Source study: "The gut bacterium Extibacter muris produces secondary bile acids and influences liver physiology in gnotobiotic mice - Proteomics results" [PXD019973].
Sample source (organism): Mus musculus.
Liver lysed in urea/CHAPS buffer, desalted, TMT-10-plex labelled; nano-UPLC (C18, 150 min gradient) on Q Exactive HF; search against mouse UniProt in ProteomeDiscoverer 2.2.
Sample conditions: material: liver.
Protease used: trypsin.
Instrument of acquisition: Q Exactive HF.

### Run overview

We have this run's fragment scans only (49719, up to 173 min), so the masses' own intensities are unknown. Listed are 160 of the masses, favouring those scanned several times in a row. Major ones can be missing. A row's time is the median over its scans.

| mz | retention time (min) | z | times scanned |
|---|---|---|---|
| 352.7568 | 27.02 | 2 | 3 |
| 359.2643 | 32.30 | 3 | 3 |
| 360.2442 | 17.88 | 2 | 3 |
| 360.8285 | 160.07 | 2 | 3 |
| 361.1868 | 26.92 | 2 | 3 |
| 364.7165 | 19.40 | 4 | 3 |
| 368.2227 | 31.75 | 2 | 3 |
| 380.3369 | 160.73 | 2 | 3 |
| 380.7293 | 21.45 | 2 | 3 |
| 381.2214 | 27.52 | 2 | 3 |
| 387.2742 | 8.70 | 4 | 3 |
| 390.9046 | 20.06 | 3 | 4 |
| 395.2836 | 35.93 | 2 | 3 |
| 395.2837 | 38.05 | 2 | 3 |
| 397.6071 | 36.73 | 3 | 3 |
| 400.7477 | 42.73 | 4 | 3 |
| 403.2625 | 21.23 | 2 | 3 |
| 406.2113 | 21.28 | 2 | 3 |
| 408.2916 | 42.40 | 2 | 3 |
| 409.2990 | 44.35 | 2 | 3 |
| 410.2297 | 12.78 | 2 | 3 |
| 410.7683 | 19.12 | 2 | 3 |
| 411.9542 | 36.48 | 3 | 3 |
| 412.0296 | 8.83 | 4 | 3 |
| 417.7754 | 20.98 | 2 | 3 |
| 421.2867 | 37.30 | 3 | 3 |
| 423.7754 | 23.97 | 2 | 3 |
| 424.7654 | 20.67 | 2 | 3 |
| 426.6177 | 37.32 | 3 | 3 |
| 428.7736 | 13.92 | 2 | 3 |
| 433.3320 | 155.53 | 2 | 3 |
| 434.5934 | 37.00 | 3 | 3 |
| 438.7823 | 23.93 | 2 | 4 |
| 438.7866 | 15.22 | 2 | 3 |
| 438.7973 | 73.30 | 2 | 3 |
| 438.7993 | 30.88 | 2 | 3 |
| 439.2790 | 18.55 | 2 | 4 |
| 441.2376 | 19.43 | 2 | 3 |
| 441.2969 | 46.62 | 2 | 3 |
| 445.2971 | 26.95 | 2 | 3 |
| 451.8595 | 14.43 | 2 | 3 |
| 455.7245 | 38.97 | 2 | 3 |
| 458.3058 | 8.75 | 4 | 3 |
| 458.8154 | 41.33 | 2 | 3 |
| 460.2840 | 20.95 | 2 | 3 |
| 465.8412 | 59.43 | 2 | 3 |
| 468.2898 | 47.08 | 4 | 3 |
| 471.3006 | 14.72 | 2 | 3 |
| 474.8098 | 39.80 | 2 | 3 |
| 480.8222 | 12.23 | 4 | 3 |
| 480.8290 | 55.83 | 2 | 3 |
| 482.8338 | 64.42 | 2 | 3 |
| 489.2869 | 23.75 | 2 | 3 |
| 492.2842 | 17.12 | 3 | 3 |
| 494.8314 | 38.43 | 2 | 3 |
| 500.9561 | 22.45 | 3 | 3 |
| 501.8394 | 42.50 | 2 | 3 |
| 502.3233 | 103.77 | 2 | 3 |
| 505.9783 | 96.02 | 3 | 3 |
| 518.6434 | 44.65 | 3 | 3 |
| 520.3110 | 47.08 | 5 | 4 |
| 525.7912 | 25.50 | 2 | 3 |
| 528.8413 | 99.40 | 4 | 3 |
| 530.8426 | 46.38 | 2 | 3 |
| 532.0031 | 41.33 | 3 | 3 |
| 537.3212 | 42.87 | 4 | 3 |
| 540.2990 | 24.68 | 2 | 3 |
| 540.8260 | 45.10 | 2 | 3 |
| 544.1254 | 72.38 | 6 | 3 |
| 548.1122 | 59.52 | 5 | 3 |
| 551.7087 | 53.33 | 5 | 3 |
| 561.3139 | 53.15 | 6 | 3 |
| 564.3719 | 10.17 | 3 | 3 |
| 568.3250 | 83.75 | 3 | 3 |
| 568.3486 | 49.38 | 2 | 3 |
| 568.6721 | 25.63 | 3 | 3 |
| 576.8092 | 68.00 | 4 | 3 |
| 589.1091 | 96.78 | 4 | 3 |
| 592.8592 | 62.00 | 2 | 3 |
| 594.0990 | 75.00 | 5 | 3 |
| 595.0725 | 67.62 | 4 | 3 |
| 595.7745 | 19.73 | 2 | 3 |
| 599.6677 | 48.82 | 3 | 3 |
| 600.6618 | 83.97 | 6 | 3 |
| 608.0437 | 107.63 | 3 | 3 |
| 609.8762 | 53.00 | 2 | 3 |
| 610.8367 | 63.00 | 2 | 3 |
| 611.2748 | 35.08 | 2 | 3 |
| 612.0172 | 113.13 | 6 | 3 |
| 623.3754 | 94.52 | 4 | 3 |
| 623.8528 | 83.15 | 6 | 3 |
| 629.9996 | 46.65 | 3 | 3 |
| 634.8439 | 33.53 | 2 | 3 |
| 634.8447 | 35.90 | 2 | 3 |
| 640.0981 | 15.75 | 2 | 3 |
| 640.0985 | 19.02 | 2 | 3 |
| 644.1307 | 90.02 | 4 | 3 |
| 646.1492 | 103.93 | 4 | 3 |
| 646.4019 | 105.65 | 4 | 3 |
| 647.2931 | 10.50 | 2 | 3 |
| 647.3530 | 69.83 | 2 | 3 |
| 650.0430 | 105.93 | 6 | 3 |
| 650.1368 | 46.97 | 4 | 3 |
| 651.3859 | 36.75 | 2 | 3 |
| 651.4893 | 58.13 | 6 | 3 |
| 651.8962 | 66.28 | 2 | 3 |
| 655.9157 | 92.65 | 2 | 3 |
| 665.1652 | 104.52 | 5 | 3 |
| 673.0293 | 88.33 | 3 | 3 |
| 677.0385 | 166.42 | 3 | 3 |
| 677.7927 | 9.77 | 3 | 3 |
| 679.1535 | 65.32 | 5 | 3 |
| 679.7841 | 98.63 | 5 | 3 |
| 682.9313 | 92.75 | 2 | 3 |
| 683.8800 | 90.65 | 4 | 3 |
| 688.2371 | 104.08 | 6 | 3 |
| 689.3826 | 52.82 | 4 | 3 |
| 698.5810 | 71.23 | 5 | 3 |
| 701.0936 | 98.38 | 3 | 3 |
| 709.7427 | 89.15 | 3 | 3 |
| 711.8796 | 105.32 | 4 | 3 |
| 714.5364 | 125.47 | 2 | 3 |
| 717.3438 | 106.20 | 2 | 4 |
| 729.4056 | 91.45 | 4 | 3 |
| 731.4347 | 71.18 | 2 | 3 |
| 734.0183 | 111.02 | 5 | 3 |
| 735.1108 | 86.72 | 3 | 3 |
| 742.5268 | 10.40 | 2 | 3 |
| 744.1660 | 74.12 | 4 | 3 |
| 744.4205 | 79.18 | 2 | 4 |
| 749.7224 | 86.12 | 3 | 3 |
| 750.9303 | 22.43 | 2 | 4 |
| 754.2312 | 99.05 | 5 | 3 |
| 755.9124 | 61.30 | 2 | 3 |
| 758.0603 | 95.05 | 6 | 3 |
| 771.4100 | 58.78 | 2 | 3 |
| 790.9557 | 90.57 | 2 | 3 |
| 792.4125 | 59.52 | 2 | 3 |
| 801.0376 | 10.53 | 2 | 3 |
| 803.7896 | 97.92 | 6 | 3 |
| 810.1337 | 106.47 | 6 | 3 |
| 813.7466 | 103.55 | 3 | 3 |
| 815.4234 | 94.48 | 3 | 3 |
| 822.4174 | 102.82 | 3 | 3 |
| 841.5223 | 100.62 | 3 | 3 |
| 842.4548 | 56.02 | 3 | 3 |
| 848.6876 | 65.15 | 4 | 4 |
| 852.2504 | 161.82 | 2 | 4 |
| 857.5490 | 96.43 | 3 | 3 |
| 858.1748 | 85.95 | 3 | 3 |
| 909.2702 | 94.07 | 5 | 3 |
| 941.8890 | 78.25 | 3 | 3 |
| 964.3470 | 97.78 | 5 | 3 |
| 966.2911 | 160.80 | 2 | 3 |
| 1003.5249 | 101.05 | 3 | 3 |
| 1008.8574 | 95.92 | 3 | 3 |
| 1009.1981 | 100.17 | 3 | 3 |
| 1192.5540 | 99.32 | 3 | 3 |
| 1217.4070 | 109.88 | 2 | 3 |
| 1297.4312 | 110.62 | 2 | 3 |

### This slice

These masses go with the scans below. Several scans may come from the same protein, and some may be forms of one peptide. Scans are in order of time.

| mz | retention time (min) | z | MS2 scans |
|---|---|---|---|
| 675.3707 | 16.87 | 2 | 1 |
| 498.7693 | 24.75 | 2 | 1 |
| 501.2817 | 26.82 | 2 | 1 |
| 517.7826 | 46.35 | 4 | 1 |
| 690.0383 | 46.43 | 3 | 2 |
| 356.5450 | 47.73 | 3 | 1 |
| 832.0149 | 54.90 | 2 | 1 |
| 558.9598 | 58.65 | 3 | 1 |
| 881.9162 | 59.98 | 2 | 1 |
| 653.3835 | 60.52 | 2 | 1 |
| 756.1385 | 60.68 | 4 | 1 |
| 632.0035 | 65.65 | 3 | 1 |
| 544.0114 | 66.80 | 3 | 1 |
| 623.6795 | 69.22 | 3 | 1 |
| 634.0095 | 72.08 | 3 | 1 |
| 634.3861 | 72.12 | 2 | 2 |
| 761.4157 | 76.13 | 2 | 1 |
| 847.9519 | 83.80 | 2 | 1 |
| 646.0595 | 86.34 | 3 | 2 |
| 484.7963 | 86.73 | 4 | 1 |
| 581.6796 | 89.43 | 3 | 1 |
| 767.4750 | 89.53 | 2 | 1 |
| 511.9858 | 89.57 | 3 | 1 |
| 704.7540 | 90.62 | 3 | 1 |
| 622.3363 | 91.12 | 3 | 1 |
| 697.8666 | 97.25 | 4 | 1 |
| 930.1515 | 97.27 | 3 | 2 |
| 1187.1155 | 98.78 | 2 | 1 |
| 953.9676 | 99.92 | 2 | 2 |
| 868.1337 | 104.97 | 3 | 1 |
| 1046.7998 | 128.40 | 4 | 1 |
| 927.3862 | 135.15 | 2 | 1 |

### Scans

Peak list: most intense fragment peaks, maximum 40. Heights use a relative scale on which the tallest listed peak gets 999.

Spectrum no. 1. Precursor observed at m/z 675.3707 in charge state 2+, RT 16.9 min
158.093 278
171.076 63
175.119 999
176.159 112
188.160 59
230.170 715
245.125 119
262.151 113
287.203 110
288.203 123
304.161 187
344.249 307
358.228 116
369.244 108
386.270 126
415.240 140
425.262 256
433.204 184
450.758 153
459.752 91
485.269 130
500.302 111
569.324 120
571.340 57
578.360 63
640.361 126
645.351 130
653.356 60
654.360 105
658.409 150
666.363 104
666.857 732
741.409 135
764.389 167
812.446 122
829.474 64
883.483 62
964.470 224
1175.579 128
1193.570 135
Hits:
- [+229.1629]-RAEATAASTSR (confidence 99%)
From: Synaptosomal-associated protein 29 (Snap29, Q9ERB0)
Peak annotations:
- 175.119: y1 +R
- 262.151: y2 +S
- 764.389: y8
- 964.470: y10 +AE
- 386.270: b1 +[+229.1629]-R
- 829.474: b6
- 415.240: b6^2
- 450.758: b7^2 +A
- 158.093: y1-17
- 245.125: y2-17
- 433.204: y4-17
- 569.324: b3-17
- 640.361: b4-17
- 741.409: b5-17
- 812.446: b6-17
- 883.483: b7-17
- 485.269: b8-18^2
- 666.363: parent-18^2
- 666.857: parent-17^2
- 230.170: intact tag

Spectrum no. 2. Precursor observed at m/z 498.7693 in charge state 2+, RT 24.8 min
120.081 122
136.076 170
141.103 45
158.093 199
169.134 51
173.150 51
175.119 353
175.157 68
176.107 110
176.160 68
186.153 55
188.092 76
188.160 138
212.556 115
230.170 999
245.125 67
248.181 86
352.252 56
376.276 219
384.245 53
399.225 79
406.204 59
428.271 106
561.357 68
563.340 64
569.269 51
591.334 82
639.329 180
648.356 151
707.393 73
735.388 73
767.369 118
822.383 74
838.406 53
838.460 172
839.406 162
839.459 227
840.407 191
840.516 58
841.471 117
Hits:
- [+229.1629]-PTYGSSR (confidence 98%)
From: Transformer-2 protein homolog beta (Tra2b, P62996)
Peak annotations:
- 175.119: y1 +R
- 406.204: y4 +GSS
- 569.269: y5 +Y
- 428.271: b2 +[+229.1629]-PT
- 591.334: b3 +Y
- 648.356: b4 +G
- 735.388: b5 +S
- 158.093: y1-17
- 245.125: y2-17
- 563.340: a3
- 707.393: a5
- 136.076: immonium Y
- 230.170: intact tag

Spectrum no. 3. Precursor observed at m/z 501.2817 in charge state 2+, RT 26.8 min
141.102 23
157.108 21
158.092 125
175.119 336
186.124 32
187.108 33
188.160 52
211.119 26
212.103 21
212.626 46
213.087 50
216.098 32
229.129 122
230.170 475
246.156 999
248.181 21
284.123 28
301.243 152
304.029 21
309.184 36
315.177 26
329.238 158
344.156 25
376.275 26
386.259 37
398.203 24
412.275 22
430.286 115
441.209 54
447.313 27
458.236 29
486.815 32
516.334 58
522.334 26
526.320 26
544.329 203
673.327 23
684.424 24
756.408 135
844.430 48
Hits:
- [+229.1629]-VTNPN[+0.9840]AR (confidence 99%)
From: Large ribosomal subunit protein eL32 (Rpl32, P62911)
Peak annotations:
- 175.119: y1 +R
- 246.156: y2 +A
- 458.236: y4 +PN[+0.9840]
- 673.327: y6 +TN
- 329.238: b1 +[+229.1629]-V
- 430.286: b2 +T
- 544.329: b3 +N
- 756.408: b5 +PN[+0.9840]
- 157.108: y1-18
- 158.092: y1-17
- 229.129: y2-17
- 344.156: y3-17
- 441.209: y4-17
- 412.275: b2-18
- 526.320: b3-18
- 301.243: a1
- 516.334: a3
- 212.103: internal NP
- 213.087: internal PN[+0.9840]
- 216.098: internal TN
- 284.123: internal PN[+0.9840]A
- 230.170: intact tag

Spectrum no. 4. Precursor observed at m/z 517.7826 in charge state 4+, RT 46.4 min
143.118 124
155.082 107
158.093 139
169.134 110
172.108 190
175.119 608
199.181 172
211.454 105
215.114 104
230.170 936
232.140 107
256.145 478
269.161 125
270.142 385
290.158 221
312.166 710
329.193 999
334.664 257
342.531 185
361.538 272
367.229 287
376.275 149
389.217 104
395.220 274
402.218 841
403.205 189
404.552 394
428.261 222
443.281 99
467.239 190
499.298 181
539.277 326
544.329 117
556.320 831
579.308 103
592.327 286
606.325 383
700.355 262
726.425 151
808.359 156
Hits:
- [+229.1629]-GDHEK[+229.1629]GEMGLGAVPGR (confidence 99%)
From: Putative hydroxypyruvate isomerase (Hyi, Q8R1F5)
Peak annotations:
- 175.119: y1 +R
- 232.140: y2 +G
- 329.193: y3 +P
- 428.261: y4 +V
- 499.298: y5 +A
- 556.320: y6 +G
- 726.425: y8 +GL
- 402.218: b2 +[+229.1629]-GD
- 539.277: b3 +H
- 270.142: b3^2
- 334.664: b4^2 +E
- 342.531: b5^3 +K[+229.1629]
- 361.538: b6^3 +G
- 606.325: b7^2 +E
- 404.552: b7^3
- 700.355: b9^2 +MG
- 467.239: b9^3
- 158.093: y1-17
- 215.114: y2-17
- 312.166: y3-17
- 155.082: internal PG
- 544.329: internal EK[+229.1629]G
- 230.170: intact tag

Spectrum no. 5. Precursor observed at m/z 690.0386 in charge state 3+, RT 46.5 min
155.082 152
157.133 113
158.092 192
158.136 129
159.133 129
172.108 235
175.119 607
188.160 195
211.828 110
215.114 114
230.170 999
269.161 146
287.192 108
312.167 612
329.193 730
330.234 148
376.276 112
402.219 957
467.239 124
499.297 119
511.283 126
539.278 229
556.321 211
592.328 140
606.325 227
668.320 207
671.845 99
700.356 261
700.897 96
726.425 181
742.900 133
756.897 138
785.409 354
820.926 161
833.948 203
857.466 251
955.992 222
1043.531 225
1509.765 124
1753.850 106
The same neutral mass as scan 4, in a different charge state and at about the same time. Shared peaks include scan 4's b3, b7^2, b9^2, y1, y3, y5, y6 and y8.
Hits:
- [+229.1629]-GDHEK[+229.1629]GEMGLGAVPGR (confidence 99%)
From: Putative hydroxypyruvate isomerase (Hyi, Q8R1F5)
Peak annotations:
- 175.119: y1 +R
- 329.193: y3 +PG
- 499.297: y5 +AV
- 556.321: y6 +G
- 726.425: y8 +GL
- 857.466: y9 +M
- 1043.531: y11 +GE
- 700.897: y12^2 +K[+229.1629]
- 833.948: y14^2 +HE
- 287.192: b1 +[+229.1629]-G
- 402.219: b2 +D
- 539.278: b3 +H
- 668.320: b4 +E
- 606.325: b7^2 +K[+229.1629]GE
- 671.845: b8^2 +M
- 700.356: b9^2 +G
- 756.897: b10^2 +L
- 785.409: b11^2 +G
- 820.926: b12^2 +A
- 158.092: y1-17
- 215.114: y2-17
- 312.167: y3-17
- 511.283: a3
- 155.082: internal PG
- 230.170: intact tag

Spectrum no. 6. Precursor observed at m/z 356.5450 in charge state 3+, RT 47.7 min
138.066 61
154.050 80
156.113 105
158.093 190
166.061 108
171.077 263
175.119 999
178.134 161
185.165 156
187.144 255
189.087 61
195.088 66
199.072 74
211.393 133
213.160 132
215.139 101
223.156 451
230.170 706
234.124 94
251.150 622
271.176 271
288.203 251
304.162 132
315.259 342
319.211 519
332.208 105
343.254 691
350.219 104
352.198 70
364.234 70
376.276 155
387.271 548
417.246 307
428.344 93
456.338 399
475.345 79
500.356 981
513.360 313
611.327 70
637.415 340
Hits: no confident match

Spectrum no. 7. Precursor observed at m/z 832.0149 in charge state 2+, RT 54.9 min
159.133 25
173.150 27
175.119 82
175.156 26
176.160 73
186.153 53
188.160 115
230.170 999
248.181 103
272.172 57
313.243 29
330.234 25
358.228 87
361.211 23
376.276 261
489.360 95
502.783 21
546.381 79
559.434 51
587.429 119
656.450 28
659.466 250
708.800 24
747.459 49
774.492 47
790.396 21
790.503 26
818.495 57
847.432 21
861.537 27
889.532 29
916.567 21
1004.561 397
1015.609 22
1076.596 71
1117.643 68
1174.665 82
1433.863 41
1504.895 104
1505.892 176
Hits:
- [+229.1629]-K[+229.1629]C[+57.0215]AADLGLK[+229.1629] (confidence 99%)
From: Adenosine 5'-monophosphoramidase HINT1 (Hint1, P70349)
Peak annotations:
- 376.276: y1 +K[+229.1629]
- 489.360: y2 +L
- 546.381: y3 +G
- 659.466: y4 +L
- 330.234: y4^2
- 774.492: y5 +D
- 916.567: y7 +AA
- 1076.596: y8 +C[+57.0215]
- 587.429: b1 +[+229.1629]-K[+229.1629]
- 747.459: b2 +C[+57.0215]
- 818.495: b3 +A
- 889.532: b4 +A
- 1004.561: b5 +D
- 502.783: b5^2
- 1117.643: b6 +L
- 1174.665: b7 +G
- 559.434: a1
- 790.503: a3
- 861.537: a4
- 230.170: intact tag

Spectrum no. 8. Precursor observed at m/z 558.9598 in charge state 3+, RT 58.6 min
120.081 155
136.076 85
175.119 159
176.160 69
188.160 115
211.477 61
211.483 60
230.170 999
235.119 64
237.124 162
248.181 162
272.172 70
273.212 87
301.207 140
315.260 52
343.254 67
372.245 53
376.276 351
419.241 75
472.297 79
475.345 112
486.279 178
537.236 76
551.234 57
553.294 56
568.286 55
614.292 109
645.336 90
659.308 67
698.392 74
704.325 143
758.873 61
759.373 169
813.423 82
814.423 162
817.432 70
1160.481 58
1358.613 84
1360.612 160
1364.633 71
Hits: not identified

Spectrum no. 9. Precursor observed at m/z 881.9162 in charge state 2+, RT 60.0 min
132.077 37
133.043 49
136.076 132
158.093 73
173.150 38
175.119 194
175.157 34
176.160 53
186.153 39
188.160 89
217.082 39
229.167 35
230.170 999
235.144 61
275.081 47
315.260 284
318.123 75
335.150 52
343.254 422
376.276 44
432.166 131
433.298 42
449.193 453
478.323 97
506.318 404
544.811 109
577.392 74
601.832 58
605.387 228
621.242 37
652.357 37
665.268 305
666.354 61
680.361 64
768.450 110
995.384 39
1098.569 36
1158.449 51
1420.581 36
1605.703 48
Hits:
- [+229.1629]-LYVYNTDTDNC[+57.0215]R (confidence 99%)
From: Golgi reassembly-stacking protein 2 (Gorasp2, Q99JX3)
Peak annotations:
- 175.119: y1 +R
- 335.150: y2 +C[+57.0215]
- 449.193: y3 +N
- 665.268: y5 +TD
- 995.384: y8 +NTD
- 1158.449: y9 +Y
- 1420.581: y11 +YV
- 343.254: b1 +[+229.1629]-L
- 506.318: b2 +Y
- 605.387: b3 +V
- 768.450: b4 +Y
- 1098.569: b7 +NTD
- 158.093: y1-17
- 318.123: y2-17
- 432.166: y3-17
- 315.260: a1
- 478.323: a2
- 577.392: a3
- 217.082: internal TD
- 275.081: internal NC[+57.0215]
- 133.043: immonium C(cam)
- 136.076: immonium Y
- 230.170: intact tag

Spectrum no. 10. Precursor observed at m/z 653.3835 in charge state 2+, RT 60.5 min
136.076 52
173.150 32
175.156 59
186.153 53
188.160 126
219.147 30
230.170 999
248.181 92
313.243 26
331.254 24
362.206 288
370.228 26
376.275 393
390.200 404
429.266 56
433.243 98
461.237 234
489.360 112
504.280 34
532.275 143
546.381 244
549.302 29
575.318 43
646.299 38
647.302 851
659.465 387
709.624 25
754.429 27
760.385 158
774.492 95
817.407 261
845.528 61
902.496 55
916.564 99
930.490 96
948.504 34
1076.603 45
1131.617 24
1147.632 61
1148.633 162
Compared with scan 7, the neutral mass is about 357.26 Da lighter. Shared peaks include scan 7's y1, y2, y3, y4, y5 and y7. Moved by the same mass: that scan's b2 to 390.200 (b1 here), b3 to 461.237 (b2 here), b4 to 532.275 (b3 here), b5 to 647.302 (b4 here), b6 to 760.385 (b5 here).
Hits:
- [+229.1629]-C[+57.0215]AADLGLK[+229.1629] (confidence 99%)
From: Adenosine 5'-monophosphoramidase HINT1 (Hint1, P70349)
Peak annotations:
- 376.275: y1 +K[+229.1629]
- 489.360: y2 +L
- 546.381: y3 +G
- 659.465: y4 +L
- 774.492: y5 +D
- 845.528: y6 +A
- 916.564: y7 +A
- 390.200: b1 +[+229.1629]-C[+57.0215]
- 461.237: b2 +A
- 532.275: b3 +A
- 647.302: b4 +D
- 760.385: b5 +L
- 817.407: b6 +G
- 930.490: b7 +L
- 362.206: a1
- 433.243: a2
- 504.280: a3
- 902.496: a7
- 230.170: intact tag

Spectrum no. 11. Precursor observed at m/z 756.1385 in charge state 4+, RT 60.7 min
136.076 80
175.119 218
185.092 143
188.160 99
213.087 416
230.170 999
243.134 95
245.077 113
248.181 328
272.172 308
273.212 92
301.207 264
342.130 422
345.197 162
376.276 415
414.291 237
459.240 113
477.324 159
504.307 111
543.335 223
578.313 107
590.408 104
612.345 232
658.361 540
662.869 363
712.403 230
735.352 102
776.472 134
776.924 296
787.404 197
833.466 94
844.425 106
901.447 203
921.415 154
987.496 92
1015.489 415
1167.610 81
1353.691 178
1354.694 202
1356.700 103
Hits:
- [+229.1629]-AIEDEGGNPDEIEVTSEC[+57.0215]NK[+229.1629]K[+229.1629] (confidence 99%)
From: Scaffold attachment factor B1 (Safb, D3YXK2)
Peak annotations:
- 376.276: y1 +K[+229.1629]
- 504.307: y4^2 +C[+57.0215]NK[+229.1629]
- 612.345: y6^2 +SE
- 662.869: y7^2 +T
- 712.403: y8^2 +V
- 776.924: y9^2 +E
- 833.466: y10^2 +I
- 301.207: b1 +[+229.1629]-A
- 414.291: b2 +I
- 543.335: b3 +E
- 658.361: b4 +D
- 787.404: b5 +E
- 844.425: b6 +G
- 901.447: b7 +G
- 1015.489: b8 +N
- 273.212: a1
- 987.496: a8
- 185.092: internal PD-28
- 213.087: internal PD
- 243.134: internal IE
- 245.077: internal ED
- 342.130: internal PDE
- 230.170: intact tag

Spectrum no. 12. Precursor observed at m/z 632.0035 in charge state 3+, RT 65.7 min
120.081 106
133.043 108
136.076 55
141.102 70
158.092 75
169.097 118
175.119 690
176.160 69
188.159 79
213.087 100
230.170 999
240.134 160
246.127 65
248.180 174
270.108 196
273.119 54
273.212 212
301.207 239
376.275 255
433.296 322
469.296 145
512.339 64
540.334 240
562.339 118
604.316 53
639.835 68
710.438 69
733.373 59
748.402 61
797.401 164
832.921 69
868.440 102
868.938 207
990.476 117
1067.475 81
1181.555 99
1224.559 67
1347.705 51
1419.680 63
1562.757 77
Hits:
- [+229.1629]-APAAIGPYSQAVQVDR + a sodium ion in place of a proton (+21.982 Da) (site open) (confidence 40%)
From: 2-iminobutanoate/2-iminopropanoate deaminase (Rida, P52760), if the peptide is right
Peak annotations:
- 175.119: y1 +R
- 797.401: y15^2
- 301.207: b1 +[+229.1629]-A
- 469.296: b3 +PA
- 540.334: b4 +A
- 710.438: b6 +IG
- 158.092: y1-17
- 1224.559: y11-17
- 273.212: a1
- 512.339: a4
- 240.134: internal PAA
- 136.076: immonium Y
- 230.170: intact tag

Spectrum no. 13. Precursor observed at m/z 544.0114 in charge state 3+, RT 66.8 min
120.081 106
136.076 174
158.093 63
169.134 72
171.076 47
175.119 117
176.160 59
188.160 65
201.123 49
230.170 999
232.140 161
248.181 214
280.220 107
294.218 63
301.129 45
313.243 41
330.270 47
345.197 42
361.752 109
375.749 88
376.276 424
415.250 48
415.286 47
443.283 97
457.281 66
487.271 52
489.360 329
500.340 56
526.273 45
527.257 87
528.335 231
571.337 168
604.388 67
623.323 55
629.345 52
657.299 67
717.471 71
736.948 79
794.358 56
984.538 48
Hits:
- [+229.1629]-K[+229.1629]YYLDLK[+229.1629] (confidence 99%)
From: Transcriptional regulator protein Pur-beta (Purb, O35295) (or a close relative)
Peak annotations:
- 376.276: y1 +K[+229.1629]
- 489.360: y2 +L
- 604.388: y3 +D
- 717.471: y4 +L
- 294.218: b1^2 +[+229.1629]-K[+229.1629]
- 375.749: b2^2 +Y
- 457.281: b3^2 +Y
- 571.337: b5^2 +LD
- 136.076: immonium Y
- 230.170: intact tag

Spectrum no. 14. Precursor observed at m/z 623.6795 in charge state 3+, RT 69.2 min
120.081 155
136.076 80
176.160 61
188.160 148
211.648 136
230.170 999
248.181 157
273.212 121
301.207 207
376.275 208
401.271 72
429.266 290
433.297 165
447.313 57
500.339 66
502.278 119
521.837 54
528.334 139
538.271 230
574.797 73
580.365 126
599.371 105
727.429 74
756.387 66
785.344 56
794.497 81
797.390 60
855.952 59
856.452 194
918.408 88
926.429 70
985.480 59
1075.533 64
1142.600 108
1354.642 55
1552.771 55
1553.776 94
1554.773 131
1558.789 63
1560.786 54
Hits:
- [+229.1629]-AQVAQPGGDTIFGK[+229.1629] + a sodium ion in place of a proton (+21.982 Da) (site open) (confidence 90%)
From: Adenosine 5'-monophosphoramidase HINT1 (Hint1, P70349)
Peak annotations:
- 376.275: y1 +K[+229.1629]
- 433.297: y2 +G
- 580.365: y3 +F
- 794.497: y5 +TI
- 1142.600: y9
- 301.207: b1 +[+229.1629]-A
- 429.266: b2 +Q
- 528.334: b3 +V
- 599.371: b4 +A
- 727.429: b5 +Q
- 1075.533: b9
- 273.212: a1
- 401.271: a2
- 500.339: a3
- 120.081: immonium F
- 230.170: intact tag

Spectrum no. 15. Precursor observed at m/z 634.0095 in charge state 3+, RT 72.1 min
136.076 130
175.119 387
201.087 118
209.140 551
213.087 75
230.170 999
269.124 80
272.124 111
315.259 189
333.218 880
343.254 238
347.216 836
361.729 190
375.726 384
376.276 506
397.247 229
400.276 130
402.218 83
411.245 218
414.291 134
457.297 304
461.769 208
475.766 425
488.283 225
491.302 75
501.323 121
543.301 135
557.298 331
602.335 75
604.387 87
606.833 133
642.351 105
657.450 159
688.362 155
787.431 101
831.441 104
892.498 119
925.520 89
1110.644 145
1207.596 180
Hits:
- [+229.1629]-IGGHRAEYVAEALER (confidence 75%)
Peak annotations:
- 175.119: y1 +R
- 488.283: y4 +ALE
- 688.362: y6 +AE
- 787.431: y7 +V
- 343.254: b1 +[+229.1629]-I
- 400.276: b2 +G
- 457.297: b3 +G
- 557.298: b8^2
- 606.833: b9^2 +V
- 642.351: b10^2 +A
- 315.259: a1
- 272.124: internal AEA
- 136.076: immonium Y
- 230.170: intact tag

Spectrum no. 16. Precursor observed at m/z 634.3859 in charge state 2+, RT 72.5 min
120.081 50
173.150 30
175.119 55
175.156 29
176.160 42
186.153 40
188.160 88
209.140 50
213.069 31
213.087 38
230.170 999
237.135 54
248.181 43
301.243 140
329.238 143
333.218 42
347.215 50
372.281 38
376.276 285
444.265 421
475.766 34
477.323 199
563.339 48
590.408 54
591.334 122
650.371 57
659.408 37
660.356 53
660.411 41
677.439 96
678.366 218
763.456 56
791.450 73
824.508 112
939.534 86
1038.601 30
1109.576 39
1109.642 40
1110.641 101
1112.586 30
Hits:
- [+229.1629]-VDFSITK[+229.1629] (confidence 99%)
From: Transformer-2 protein homolog beta (Tra2b, P62996)
Peak annotations:
- 376.276: y1 +K[+229.1629]
- 477.323: y2 +T
- 590.408: y3 +I
- 677.439: y4 +S
- 824.508: y5 +F
- 939.534: y6 +D
- 329.238: b1 +[+229.1629]-V
- 444.265: b2 +D
- 591.334: b3 +F
- 678.366: b4 +S
- 791.450: b5 +I
- 660.411: y4-17
- 660.356: b4-18
- 301.243: a1
- 563.339: a3
- 650.371: a4
- 763.456: a5
- 120.081: immonium F
- 230.170: intact tag

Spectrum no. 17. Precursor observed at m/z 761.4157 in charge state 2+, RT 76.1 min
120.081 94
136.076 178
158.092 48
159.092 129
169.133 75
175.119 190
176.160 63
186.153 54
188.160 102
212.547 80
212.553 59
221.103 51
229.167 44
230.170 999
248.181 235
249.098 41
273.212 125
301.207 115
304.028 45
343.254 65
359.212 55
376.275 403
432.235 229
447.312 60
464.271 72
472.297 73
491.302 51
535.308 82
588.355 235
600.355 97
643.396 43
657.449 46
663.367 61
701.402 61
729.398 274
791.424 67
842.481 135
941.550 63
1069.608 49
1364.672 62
Hits: not identified
Some peaks fit a peptide that may have been co-isolated: [+229.1629]-ELQELVQYPVEHPDK[+229.1629] (3+), giving y1 376.275, b2 472.297, y2 491.302, y3 588.355, b3 600.355, b4 729.398, b5 842.481, b6 941.550, b7 1069.608

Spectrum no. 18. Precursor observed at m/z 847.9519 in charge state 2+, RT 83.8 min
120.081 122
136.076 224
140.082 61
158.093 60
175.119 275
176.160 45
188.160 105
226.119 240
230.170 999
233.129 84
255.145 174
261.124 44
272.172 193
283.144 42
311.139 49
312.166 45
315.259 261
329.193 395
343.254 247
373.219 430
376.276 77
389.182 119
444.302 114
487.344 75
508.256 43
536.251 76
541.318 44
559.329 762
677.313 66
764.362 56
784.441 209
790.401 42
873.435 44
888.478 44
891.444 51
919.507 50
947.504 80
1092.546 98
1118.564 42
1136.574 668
Hits:
- [+229.1629]-ITDPQYFLDTPR (confidence 99%)
From: Putative hydroxypyruvate isomerase (Hyi, Q8R1F5)
Peak annotations:
- 175.119: y1 +R
- 272.172: y2 +P
- 373.219: y3 +T
- 1136.574: y9
- 343.254: b1 +[+229.1629]-I
- 444.302: b2 +T
- 559.329: b3 +D
- 784.441: b5 +PQ
- 947.504: b6 +Y
- 158.093: y1-17
- 255.145: y2-17
- 1118.564: y9-18
- 541.318: b3-18
- 315.259: a1
- 919.507: a6
- 226.119: internal PQ
- 283.144: internal YF-28
- 311.139: internal YF
- 389.182: internal PQY
- 536.251: internal PQYF
- 764.362: internal PQYFLD
- 120.081: immonium F
- 136.076: immonium Y
- 230.170: intact tag

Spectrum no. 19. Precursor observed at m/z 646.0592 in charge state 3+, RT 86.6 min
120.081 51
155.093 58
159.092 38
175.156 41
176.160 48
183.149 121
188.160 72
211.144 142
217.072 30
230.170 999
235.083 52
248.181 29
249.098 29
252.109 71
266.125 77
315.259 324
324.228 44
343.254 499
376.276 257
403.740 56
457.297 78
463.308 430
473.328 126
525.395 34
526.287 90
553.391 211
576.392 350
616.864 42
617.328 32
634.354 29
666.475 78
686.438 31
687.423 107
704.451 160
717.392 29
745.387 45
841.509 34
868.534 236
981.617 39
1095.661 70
Hits:
- [+229.1629]-IPLLSDLNHQISK[+229.1629] (confidence 99%)
From: Peroxiredoxin-4 (Prdx4, O08807)
Peak annotations:
- 376.276: y1 +K[+229.1629]
- 463.308: y2 +S
- 576.392: y3 +I
- 704.451: y4 +Q
- 841.509: y5 +H
- 343.254: b1 +[+229.1629]-I
- 553.391: b3 +PL
- 666.475: b4 +L
- 868.534: b6 +SD
- 981.617: b7 +L
- 1095.661: b8 +N
- 616.864: b9^2 +H
- 686.438: y4-18
- 687.423: y4-17
- 315.259: a1
- 525.395: a3
- 183.149: internal PL-28
- 211.144: internal PL
- 252.109: internal NH
- 266.125: internal HQ
- 324.228: internal PLL
- 526.287: internal PLLSD
- 230.170: intact tag

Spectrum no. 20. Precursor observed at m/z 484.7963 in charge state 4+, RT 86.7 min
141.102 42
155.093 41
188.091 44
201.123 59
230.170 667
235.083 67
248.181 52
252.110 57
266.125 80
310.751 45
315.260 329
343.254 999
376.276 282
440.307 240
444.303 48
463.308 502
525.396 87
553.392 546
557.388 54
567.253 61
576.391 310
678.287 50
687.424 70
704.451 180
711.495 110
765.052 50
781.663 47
Same neutral mass as scan 19, at another charge and at about the same time. Shared peaks include scan 19's b1, b3, y1, y2, y3 and y4.
Hits:
- [+229.1629]-IPLLSDLNHQISK[+229.1629] (confidence 99%)
From: Peroxiredoxin-4 (Prdx4, O08807)
Peak annotations:
- 376.276: y1 +K[+229.1629]
- 463.308: y2 +S
- 576.391: y3 +I
- 704.451: y4 +Q
- 343.254: b1 +[+229.1629]-I
- 440.307: b2 +P
- 553.392: b3 +L
- 687.424: y4-17
- 315.260: a1
- 525.396: a3
- 201.123: internal LS
- 252.110: internal NH
- 266.125: internal HQ
- 230.170: intact tag

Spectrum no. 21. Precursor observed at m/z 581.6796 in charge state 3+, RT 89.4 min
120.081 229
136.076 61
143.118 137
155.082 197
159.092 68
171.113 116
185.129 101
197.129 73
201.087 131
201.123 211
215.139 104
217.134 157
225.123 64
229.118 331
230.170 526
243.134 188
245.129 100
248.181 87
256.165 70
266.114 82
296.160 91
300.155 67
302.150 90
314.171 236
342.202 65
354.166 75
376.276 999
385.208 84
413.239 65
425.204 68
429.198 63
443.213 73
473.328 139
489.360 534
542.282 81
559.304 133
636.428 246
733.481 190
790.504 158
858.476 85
Hits:
- VEIEAIAVQGPFIK[+229.1629] (confidence 99%)
From: 2-iminobutanoate/2-iminopropanoate deaminase (Rida, P52760)
Peak annotations:
- 376.276: y1 +K[+229.1629]
- 489.360: y2 +I
- 636.428: y3 +F
- 733.481: y4 +P
- 790.504: y5 +G
- 229.118: b2 +VE
- 342.202: b3 +I
- 542.282: b5 +EA
- 201.123: a2
- 143.118: internal AV-28
- 155.082: internal GP
- 171.113: internal AV
- 185.129: internal AI
- 201.087: internal EA
- 215.139: internal EI-28
- 217.134: internal PF-28
- 225.123: internal EI-18
- 243.134: internal EI
- 245.129: internal PF
- 256.165: internal AIA
- 296.160: internal IEA-18
- 302.150: internal GPF
- 314.171: internal IEA
- 385.208: internal EAIA
- 443.213: internal EIEA
- 120.081: immonium F
- 230.170: intact tag

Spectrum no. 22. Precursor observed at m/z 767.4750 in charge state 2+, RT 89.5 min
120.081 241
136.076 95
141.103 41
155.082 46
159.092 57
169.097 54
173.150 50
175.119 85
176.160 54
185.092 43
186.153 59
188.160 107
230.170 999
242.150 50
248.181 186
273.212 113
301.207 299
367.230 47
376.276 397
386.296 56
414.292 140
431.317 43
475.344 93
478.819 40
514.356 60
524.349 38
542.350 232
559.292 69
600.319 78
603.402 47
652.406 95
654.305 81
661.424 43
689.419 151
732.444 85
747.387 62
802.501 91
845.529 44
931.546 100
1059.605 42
Hits:
- [+229.1629]-ALQFLEQVK[+229.1629] (confidence 99%)
From: T-complex protein 1 subunit zeta (Cct6a, P80317)
Peak annotations:
- 376.276: y1 +K[+229.1629]
- 475.344: y2 +V
- 603.402: y3 +Q
- 732.444: y4 +E
- 845.529: y5 +L
- 301.207: b1 +[+229.1629]-A
- 414.292: b2 +L
- 542.350: b3 +Q
- 689.419: b4 +F
- 802.501: b5 +L
- 931.546: b6 +E
- 1059.605: b7 +Q
- 273.212: a1
- 386.296: a2
- 514.356: a3
- 661.424: a4
- 242.150: internal LQ
- 120.081: immonium F
- 230.170: intact tag

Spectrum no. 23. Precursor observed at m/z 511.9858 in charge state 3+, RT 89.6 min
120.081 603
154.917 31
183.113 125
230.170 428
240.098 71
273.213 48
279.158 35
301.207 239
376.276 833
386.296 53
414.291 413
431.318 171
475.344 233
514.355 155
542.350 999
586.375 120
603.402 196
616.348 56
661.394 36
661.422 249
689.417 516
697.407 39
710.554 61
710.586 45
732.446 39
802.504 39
Same neutral mass as scan 22, at another charge and at about the same time. Recurring here: scan 22's b2, b3, b4, b5, y1, y2, y3 and y4.
Hits:
- [+229.1629]-ALQFLEQVK[+229.1629] (confidence 99%)
From: T-complex protein 1 subunit zeta (Cct6a, P80317)
Peak annotations:
- 376.276: y1 +K[+229.1629]
- 475.344: y2 +V
- 603.402: y3 +Q
- 732.446: y4 +E
- 301.207: b1 +[+229.1629]-A
- 414.291: b2 +L
- 542.350: b3 +Q
- 689.417: b4 +F
- 802.504: b5 +L
- 586.375: y3-17
- 273.213: a1
- 386.296: a2
- 514.355: a3
- 661.422: a4
- 120.081: immonium F
- 230.170: intact tag

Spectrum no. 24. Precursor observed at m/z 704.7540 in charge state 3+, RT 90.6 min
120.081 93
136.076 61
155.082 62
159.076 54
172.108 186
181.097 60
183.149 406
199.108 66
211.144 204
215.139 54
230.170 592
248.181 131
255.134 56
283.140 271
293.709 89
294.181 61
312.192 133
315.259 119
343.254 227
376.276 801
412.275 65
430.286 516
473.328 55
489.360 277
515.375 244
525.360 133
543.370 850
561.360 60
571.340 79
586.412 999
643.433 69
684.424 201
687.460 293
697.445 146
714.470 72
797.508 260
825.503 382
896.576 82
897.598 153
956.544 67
Hits:
- [+229.1629]-ISLPGQMTGTPITPLK[+229.1629] (confidence 99%)
From: Golgi reassembly-stacking protein 2 (Gorasp2, Q99JX3)
Peak annotations:
- 376.276: y1 +K[+229.1629]
- 489.360: y2 +L
- 586.412: y3 +P
- 293.709: y3^2
- 687.460: y4 +T
- 897.598: y6 +PI
- 343.254: b1 +[+229.1629]-I
- 430.286: b2 +S
- 543.370: b3 +L
- 697.445: b5 +PG
- 825.503: b6 +Q
- 956.544: b7 +M
- 412.275: b2-18
- 525.360: b3-18
- 315.259: a1
- 515.375: a3
- 797.508: a6
- 155.082: internal PG
- 159.076: internal TG
- 181.097: internal TP-18
- 183.149: internal LP-28
- 199.108: internal TP
- 211.144: internal LP
- 215.139: internal IT
- 283.140: internal PGQ
- 294.181: internal TPI-18
- 312.192: internal TPI
- 230.170: intact tag

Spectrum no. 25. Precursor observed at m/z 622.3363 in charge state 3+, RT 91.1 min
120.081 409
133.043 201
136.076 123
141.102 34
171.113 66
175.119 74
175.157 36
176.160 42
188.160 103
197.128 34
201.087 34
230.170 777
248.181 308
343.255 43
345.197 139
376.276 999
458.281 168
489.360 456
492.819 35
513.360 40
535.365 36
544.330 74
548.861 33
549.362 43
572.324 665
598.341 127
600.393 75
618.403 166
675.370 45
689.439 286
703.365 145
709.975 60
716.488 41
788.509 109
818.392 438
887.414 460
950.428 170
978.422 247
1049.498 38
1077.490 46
Hits:
- [+229.1629]-DLNMDC[+57.0215]VVAEIK[+229.1629] (confidence 99%)
From: Keratin, type II cuticular Hb1 (Krt81, Q9ERE2) (or a close relative), a common contaminant
Peak annotations:
- 376.276: y1 +K[+229.1629]
- 489.360: y2 +I
- 618.403: y3 +E
- 689.439: y4 +A
- 788.509: y5 +V
- 345.197: b1 +[+229.1629]-D
- 458.281: b2 +L
- 572.324: b3 +N
- 703.365: b4 +M
- 818.392: b5 +D
- 978.422: b6 +C[+57.0215]
- 1077.490: b7 +V
- 600.393: y3-18
- 544.330: a3
- 675.370: a4
- 950.428: a6
- 1049.498: a7
- 171.113: internal VA
- 201.087: internal AE
- 133.043: immonium C(cam)
- 230.170: intact tag

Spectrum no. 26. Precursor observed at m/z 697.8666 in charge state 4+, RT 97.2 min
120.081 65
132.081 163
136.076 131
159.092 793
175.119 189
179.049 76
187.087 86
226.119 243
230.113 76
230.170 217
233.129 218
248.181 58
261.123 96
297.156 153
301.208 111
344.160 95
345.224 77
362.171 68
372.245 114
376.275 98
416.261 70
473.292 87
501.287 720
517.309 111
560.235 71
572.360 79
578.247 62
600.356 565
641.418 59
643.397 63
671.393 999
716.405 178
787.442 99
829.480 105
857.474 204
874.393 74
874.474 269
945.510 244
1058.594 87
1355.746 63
Hits:
- [+229.1629]-AAEVAWPYTESPQALASAAQTAGLR (confidence 99%)
From: Putative hydroxypyruvate isomerase (Hyi, Q8R1F5)
Peak annotations:
- 175.119: y1 +R
- 345.224: y3 +GL
- 416.261: y4 +A
- 517.309: y5 +T
- 716.405: y7 +AQ
- 787.442: y8 +A
- 874.474: y9 +S
- 945.510: y10 +A
- 1058.594: y11 +L
- 301.208: b1 +[+229.1629]-A
- 372.245: b2 +A
- 501.287: b3 +E
- 600.356: b4 +V
- 671.393: b5 +A
- 857.474: b6 +W
- 473.292: a3
- 572.360: a4
- 643.397: a5
- 829.480: a6
- 226.119: internal PQ
- 230.113: internal QT
- 233.129: internal PY-28
- 261.123: internal PY
- 297.156: internal PQA
- 344.160: internal PYT-18
- 362.171: internal PYT
- 578.247: internal PYTES
- 136.076: immonium Y
- 159.092: immonium W
- 230.170: intact tag

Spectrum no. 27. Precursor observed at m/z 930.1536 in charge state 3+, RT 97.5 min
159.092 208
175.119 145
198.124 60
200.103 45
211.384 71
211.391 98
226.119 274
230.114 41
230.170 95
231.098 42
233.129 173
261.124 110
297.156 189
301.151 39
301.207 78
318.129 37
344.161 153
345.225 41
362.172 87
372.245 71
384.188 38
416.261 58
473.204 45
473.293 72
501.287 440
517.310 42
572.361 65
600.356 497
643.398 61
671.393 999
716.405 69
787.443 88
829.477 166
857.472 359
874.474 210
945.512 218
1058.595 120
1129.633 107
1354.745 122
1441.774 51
Same neutral mass as scan 26, in a different charge state and at about the same time. Recurring here: scan 26's y3, y4, y5, y7, y8, y9, y10 and y11.
Hits:
- [+229.1629]-AAEVAWPYTESPQALASAAQTAGLR (confidence 99%)
From: Putative hydroxypyruvate isomerase (Hyi, Q8R1F5)
Peak annotations:
- 175.119: y1 +R
- 345.225: y3 +GL
- 416.261: y4 +A
- 517.310: y5 +T
- 716.405: y7 +AQ
- 787.443: y8 +A
- 874.474: y9 +S
- 945.512: y10 +A
- 1058.595: y11 +L
- 1129.633: y12 +A
- 1354.745: y14 +PQ
- 1441.774: y15 +S
- 301.207: b1 +[+229.1629]-A
- 372.245: b2 +A
- 501.287: b3 +E
- 600.356: b4 +V
- 671.393: b5 +A
- 857.472: b6 +W
- 473.293: a3
- 572.361: a4
- 643.398: a5
- 829.477: a6
- 198.124: internal PQ-28
- 200.103: internal QA
- 226.119: internal PQ
- 230.114: internal QT
- 231.098: internal TE
- 233.129: internal PY-28
- 261.124: internal PY
- 297.156: internal PQA
- 301.151: internal AQT
- 318.129: internal TES
- 344.161: internal PYT-18
- 362.172: internal PYT
- 384.188: internal SPQA
- 159.092: immonium W
- 230.170: intact tag

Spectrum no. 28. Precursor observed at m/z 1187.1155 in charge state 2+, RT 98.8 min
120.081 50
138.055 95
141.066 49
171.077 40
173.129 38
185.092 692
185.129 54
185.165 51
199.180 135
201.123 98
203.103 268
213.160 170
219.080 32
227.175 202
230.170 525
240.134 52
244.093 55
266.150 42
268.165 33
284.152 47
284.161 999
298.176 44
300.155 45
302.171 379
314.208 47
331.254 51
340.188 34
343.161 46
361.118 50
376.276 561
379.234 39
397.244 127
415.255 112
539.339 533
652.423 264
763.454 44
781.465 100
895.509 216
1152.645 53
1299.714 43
Hits:
- TTVLLADMNDFGTVNEIYK[+229.1629] (confidence 99%)
From: 2-iminobutanoate/2-iminopropanoate deaminase (Rida, P52760)
Peak annotations:
- 376.276: y1 +K[+229.1629]
- 539.339: y2 +Y
- 652.423: y3 +I
- 781.465: y4 +E
- 895.509: y5 +N
- 1152.645: y8 +GTV
- 1299.714: y9 +F
- 203.103: b2 +TT
- 302.171: b3 +V
- 415.255: b4 +L
- 763.454: y4-18
- 185.092: b2-18
- 284.161: b3-18
- 397.244: b4-18
- 173.129: internal TV-28
- 185.129: internal LA
- 185.165: internal VL-28
- 199.180: internal LL-28
- 201.123: internal TV
- 213.160: internal VL
- 227.175: internal LL
- 244.093: internal NE
- 300.155: internal LAD
- 314.208: internal TVL
- 343.161: internal VNE
- 361.118: internal DMN
- 120.081: immonium F
- 230.170: intact tag

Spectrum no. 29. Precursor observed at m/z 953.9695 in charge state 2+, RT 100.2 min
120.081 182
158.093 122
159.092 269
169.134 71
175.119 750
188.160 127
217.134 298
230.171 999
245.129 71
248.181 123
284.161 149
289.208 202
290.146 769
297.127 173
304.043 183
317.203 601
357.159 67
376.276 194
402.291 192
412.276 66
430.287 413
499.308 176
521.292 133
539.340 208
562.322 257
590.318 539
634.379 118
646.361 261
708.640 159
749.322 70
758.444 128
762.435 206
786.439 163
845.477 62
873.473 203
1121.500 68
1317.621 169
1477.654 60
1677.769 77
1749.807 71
Hits:
- [+229.1629]-SLC[+57.0215]PVSWVSAWDDR (confidence 99%)
From: Cytochrome c oxidase subunit 6B1 (Cox6b1, P56391)
Peak annotations:
- 175.119: y1 +R
- 290.146: y2 +D
- 749.322: y6
- 1121.500: y9 +SWV
- 1317.621: y11 +PV
- 1477.654: y12 +C[+57.0215]
- 317.203: b1 +[+229.1629]-S
- 430.287: b2 +L
- 590.318: b3 +C[+57.0215]
- 786.439: b5 +PV
- 873.473: b6 +S
- 158.093: y1-17
- 412.276: b2-18
- 289.208: a1
- 402.291: a2
- 562.322: a3
- 758.444: a5
- 845.477: a6
- 284.161: internal PVS
- 357.159: internal C[+57.0215]PV
- 159.092: immonium W
- 230.171: intact tag

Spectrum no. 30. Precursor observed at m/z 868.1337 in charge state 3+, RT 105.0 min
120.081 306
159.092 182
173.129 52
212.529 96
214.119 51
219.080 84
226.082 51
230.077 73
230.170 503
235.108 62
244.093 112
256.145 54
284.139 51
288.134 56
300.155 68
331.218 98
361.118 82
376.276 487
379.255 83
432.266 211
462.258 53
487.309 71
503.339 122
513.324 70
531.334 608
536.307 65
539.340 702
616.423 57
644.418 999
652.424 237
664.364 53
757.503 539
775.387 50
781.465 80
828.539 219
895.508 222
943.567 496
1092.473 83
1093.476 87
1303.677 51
Against scan 28, the neutral mass is about 229.16 Da heavier. Recurring here: scan 28's y1, y2, y3, y4 and y5. Shifted by that mass: that scan's b2 to 432.266, b3 to 531.334, b4 to 644.418.
Hits:
- [+229.1629]-TTVLLADMNDFGTVNEIYK[+229.1629] (confidence 99%)
From: 2-iminobutanoate/2-iminopropanoate deaminase (Rida, P52760)
Peak annotations:
- 376.276: y1 +K[+229.1629]
- 539.340: y2 +Y
- 652.424: y3 +I
- 781.465: y4 +E
- 895.508: y5 +N
- 331.218: b1 +[+229.1629]-T
- 432.266: b2 +T
- 531.334: b3 +V
- 644.418: b4 +L
- 757.503: b5 +L
- 828.539: b6 +A
- 943.567: b7 +D
- 1303.677: b10 +MND
- 513.324: b3-18
- 503.339: a3
- 616.423: a4
- 214.119: internal VN
- 226.082: internal NE-18
- 230.077: internal ND
- 244.093: internal NE
- 300.155: internal LAD
- 361.118: internal DMN
- 120.081: immonium F
- 230.170: intact tag

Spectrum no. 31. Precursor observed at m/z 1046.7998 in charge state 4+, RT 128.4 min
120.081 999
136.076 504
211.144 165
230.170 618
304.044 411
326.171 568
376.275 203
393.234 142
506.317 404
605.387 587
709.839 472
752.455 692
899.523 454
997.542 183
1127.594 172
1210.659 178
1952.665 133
Hits:
- [+229.1629]-YLVFFFYPLDFTFVC[+57.0215]PTEIIAFGDRIEEFK[+229.1629] with an M+2 precursor (confidence 60%)
From: Peroxiredoxin-4 (Prdx4, O08807), if the peptide is right
Peak annotations:
- 376.275: y1 +K[+229.1629]
- 997.542: y15^2
- 393.234: b1 +[+229.1629]-Y
- 506.317: b2 +L
- 605.387: b3 +V
- 752.455: b4 +F
- 899.523: b5 +F
- 211.144: internal PL
- 326.171: internal PLD
- 120.081: immonium F
- 136.076: immonium Y
- 230.170: intact tag

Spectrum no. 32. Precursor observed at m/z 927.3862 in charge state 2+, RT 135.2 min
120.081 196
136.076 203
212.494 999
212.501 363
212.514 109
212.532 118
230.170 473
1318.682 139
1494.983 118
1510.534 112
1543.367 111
Hits: not identified

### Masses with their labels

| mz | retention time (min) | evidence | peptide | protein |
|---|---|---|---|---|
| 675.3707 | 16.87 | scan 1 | [+229.1629]-RAEATAASTSR | Snap29 |
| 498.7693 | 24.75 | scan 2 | [+229.1629]-PTYGSSR | Tra2b |
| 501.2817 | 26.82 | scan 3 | [+229.1629]-VTNPN[+0.9840]AR | Rpl32 |
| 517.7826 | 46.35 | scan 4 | [+229.1629]-GDHEK[+229.1629]GEMGLGAVPGR | Hyi |
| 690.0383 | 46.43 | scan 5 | [+229.1629]-GDHEK[+229.1629]GEMGLGAVPGR | Hyi |
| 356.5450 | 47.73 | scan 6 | unknown | - |
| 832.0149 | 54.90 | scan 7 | [+229.1629]-K[+229.1629]C[+57.0215]AADLGLK[+229.1629] | Hint1 |
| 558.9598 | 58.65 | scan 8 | unknown | - |
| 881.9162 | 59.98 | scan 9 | [+229.1629]-LYVYNTDTDNC[+57.0215]R | Gorasp2 |
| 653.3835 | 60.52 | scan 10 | [+229.1629]-C[+57.0215]AADLGLK[+229.1629] | Hint1 |
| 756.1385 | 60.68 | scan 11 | [+229.1629]-AIEDEGGNPDEIEVTSEC[+57.0215]NK[+229.1629]K[+229.1629] | Safb |
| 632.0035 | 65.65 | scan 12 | [+229.1629]-APAAIGPYSQAVQVDR and a sodium ion in place of a proton (+21.982 Da), position not fixed by the fragments (only a guess) | Rida, if the peptide is right |
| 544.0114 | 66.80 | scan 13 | [+229.1629]-K[+229.1629]YYLDLK[+229.1629] | Purb (or a close relative) |
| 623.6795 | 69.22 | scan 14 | [+229.1629]-AQVAQPGGDTIFGK[+229.1629], carrying a sodium ion in place of a proton (+21.982 Da) at an undetermined site | Hint1 |
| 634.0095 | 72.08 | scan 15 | [+229.1629]-IGGHRAEYVAEALER (uncertain) | - |
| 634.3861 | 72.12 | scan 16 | [+229.1629]-VDFSITK[+229.1629] | Tra2b |
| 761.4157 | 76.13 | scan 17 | unknown | - |
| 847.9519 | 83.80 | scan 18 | [+229.1629]-ITDPQYFLDTPR | Hyi |
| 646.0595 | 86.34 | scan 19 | [+229.1629]-IPLLSDLNHQISK[+229.1629] | Prdx4 |
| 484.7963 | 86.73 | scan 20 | [+229.1629]-IPLLSDLNHQISK[+229.1629] | Prdx4 |
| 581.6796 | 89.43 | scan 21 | VEIEAIAVQGPFIK[+229.1629] | Rida |
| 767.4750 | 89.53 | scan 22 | [+229.1629]-ALQFLEQVK[+229.1629] | Cct6a |
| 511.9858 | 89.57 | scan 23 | [+229.1629]-ALQFLEQVK[+229.1629] | Cct6a |
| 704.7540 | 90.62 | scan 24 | [+229.1629]-ISLPGQMTGTPITPLK[+229.1629] | Gorasp2 |
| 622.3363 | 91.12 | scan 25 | [+229.1629]-DLNMDC[+57.0215]VVAEIK[+229.1629] | Krt81 (or a close relative), a contaminant |
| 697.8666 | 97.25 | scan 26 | [+229.1629]-AAEVAWPYTESPQALASAAQTAGLR | Hyi |
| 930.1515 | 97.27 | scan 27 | [+229.1629]-AAEVAWPYTESPQALASAAQTAGLR | Hyi |
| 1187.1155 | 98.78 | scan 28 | TTVLLADMNDFGTVNEIYK[+229.1629] | Rida |
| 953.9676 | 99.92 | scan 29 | [+229.1629]-SLC[+57.0215]PVSWVSAWDDR | Cox6b1 |
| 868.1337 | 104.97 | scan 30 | [+229.1629]-TTVLLADMNDFGTVNEIYK[+229.1629] | Rida |
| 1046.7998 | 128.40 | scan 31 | [+229.1629]-YLVFFFYPLDFTFVC[+57.0215]PTEIIAFGDRIEEFK[+229.1629] with an M+2 precursor (uncertain) | Prdx4, if the peptide is right |
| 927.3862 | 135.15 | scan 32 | unknown | - |

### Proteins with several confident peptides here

- Scans 2 and 16: 2 peptides of Transformer-2 protein homolog beta (Tra2b, P62996). These scans cover residues 191-197 and 211-217 of its 288 residues.
- Scans 4, 5, 18, 26 and 27: 3 peptides of Putative hydroxypyruvate isomerase (Hyi, Q8R1F5). These scans cover residues 34-58, 67-82 and 156-167 of its 277 residues.
- Scans 7, 10 and 14: 3 peptides of Adenosine 5'-monophosphoramidase HINT1 (Hint1, P70349). These scans cover residues 8-21 and 83-91 of its 126 residues.
- Scans 9 and 24: 2 peptides of Golgi reassembly-stacking protein 2 (Gorasp2, Q99JX3). These scans cover residues 163-174 and 213-228 of its 451 residues.
- Scans 21, 28 and 30: 2 peptides of 2-iminobutanoate/2-iminopropanoate deaminase (Rida, P52760). These scans cover residues 79-97 and 121-134 of its 135 residues. Scan 12 may belong here too.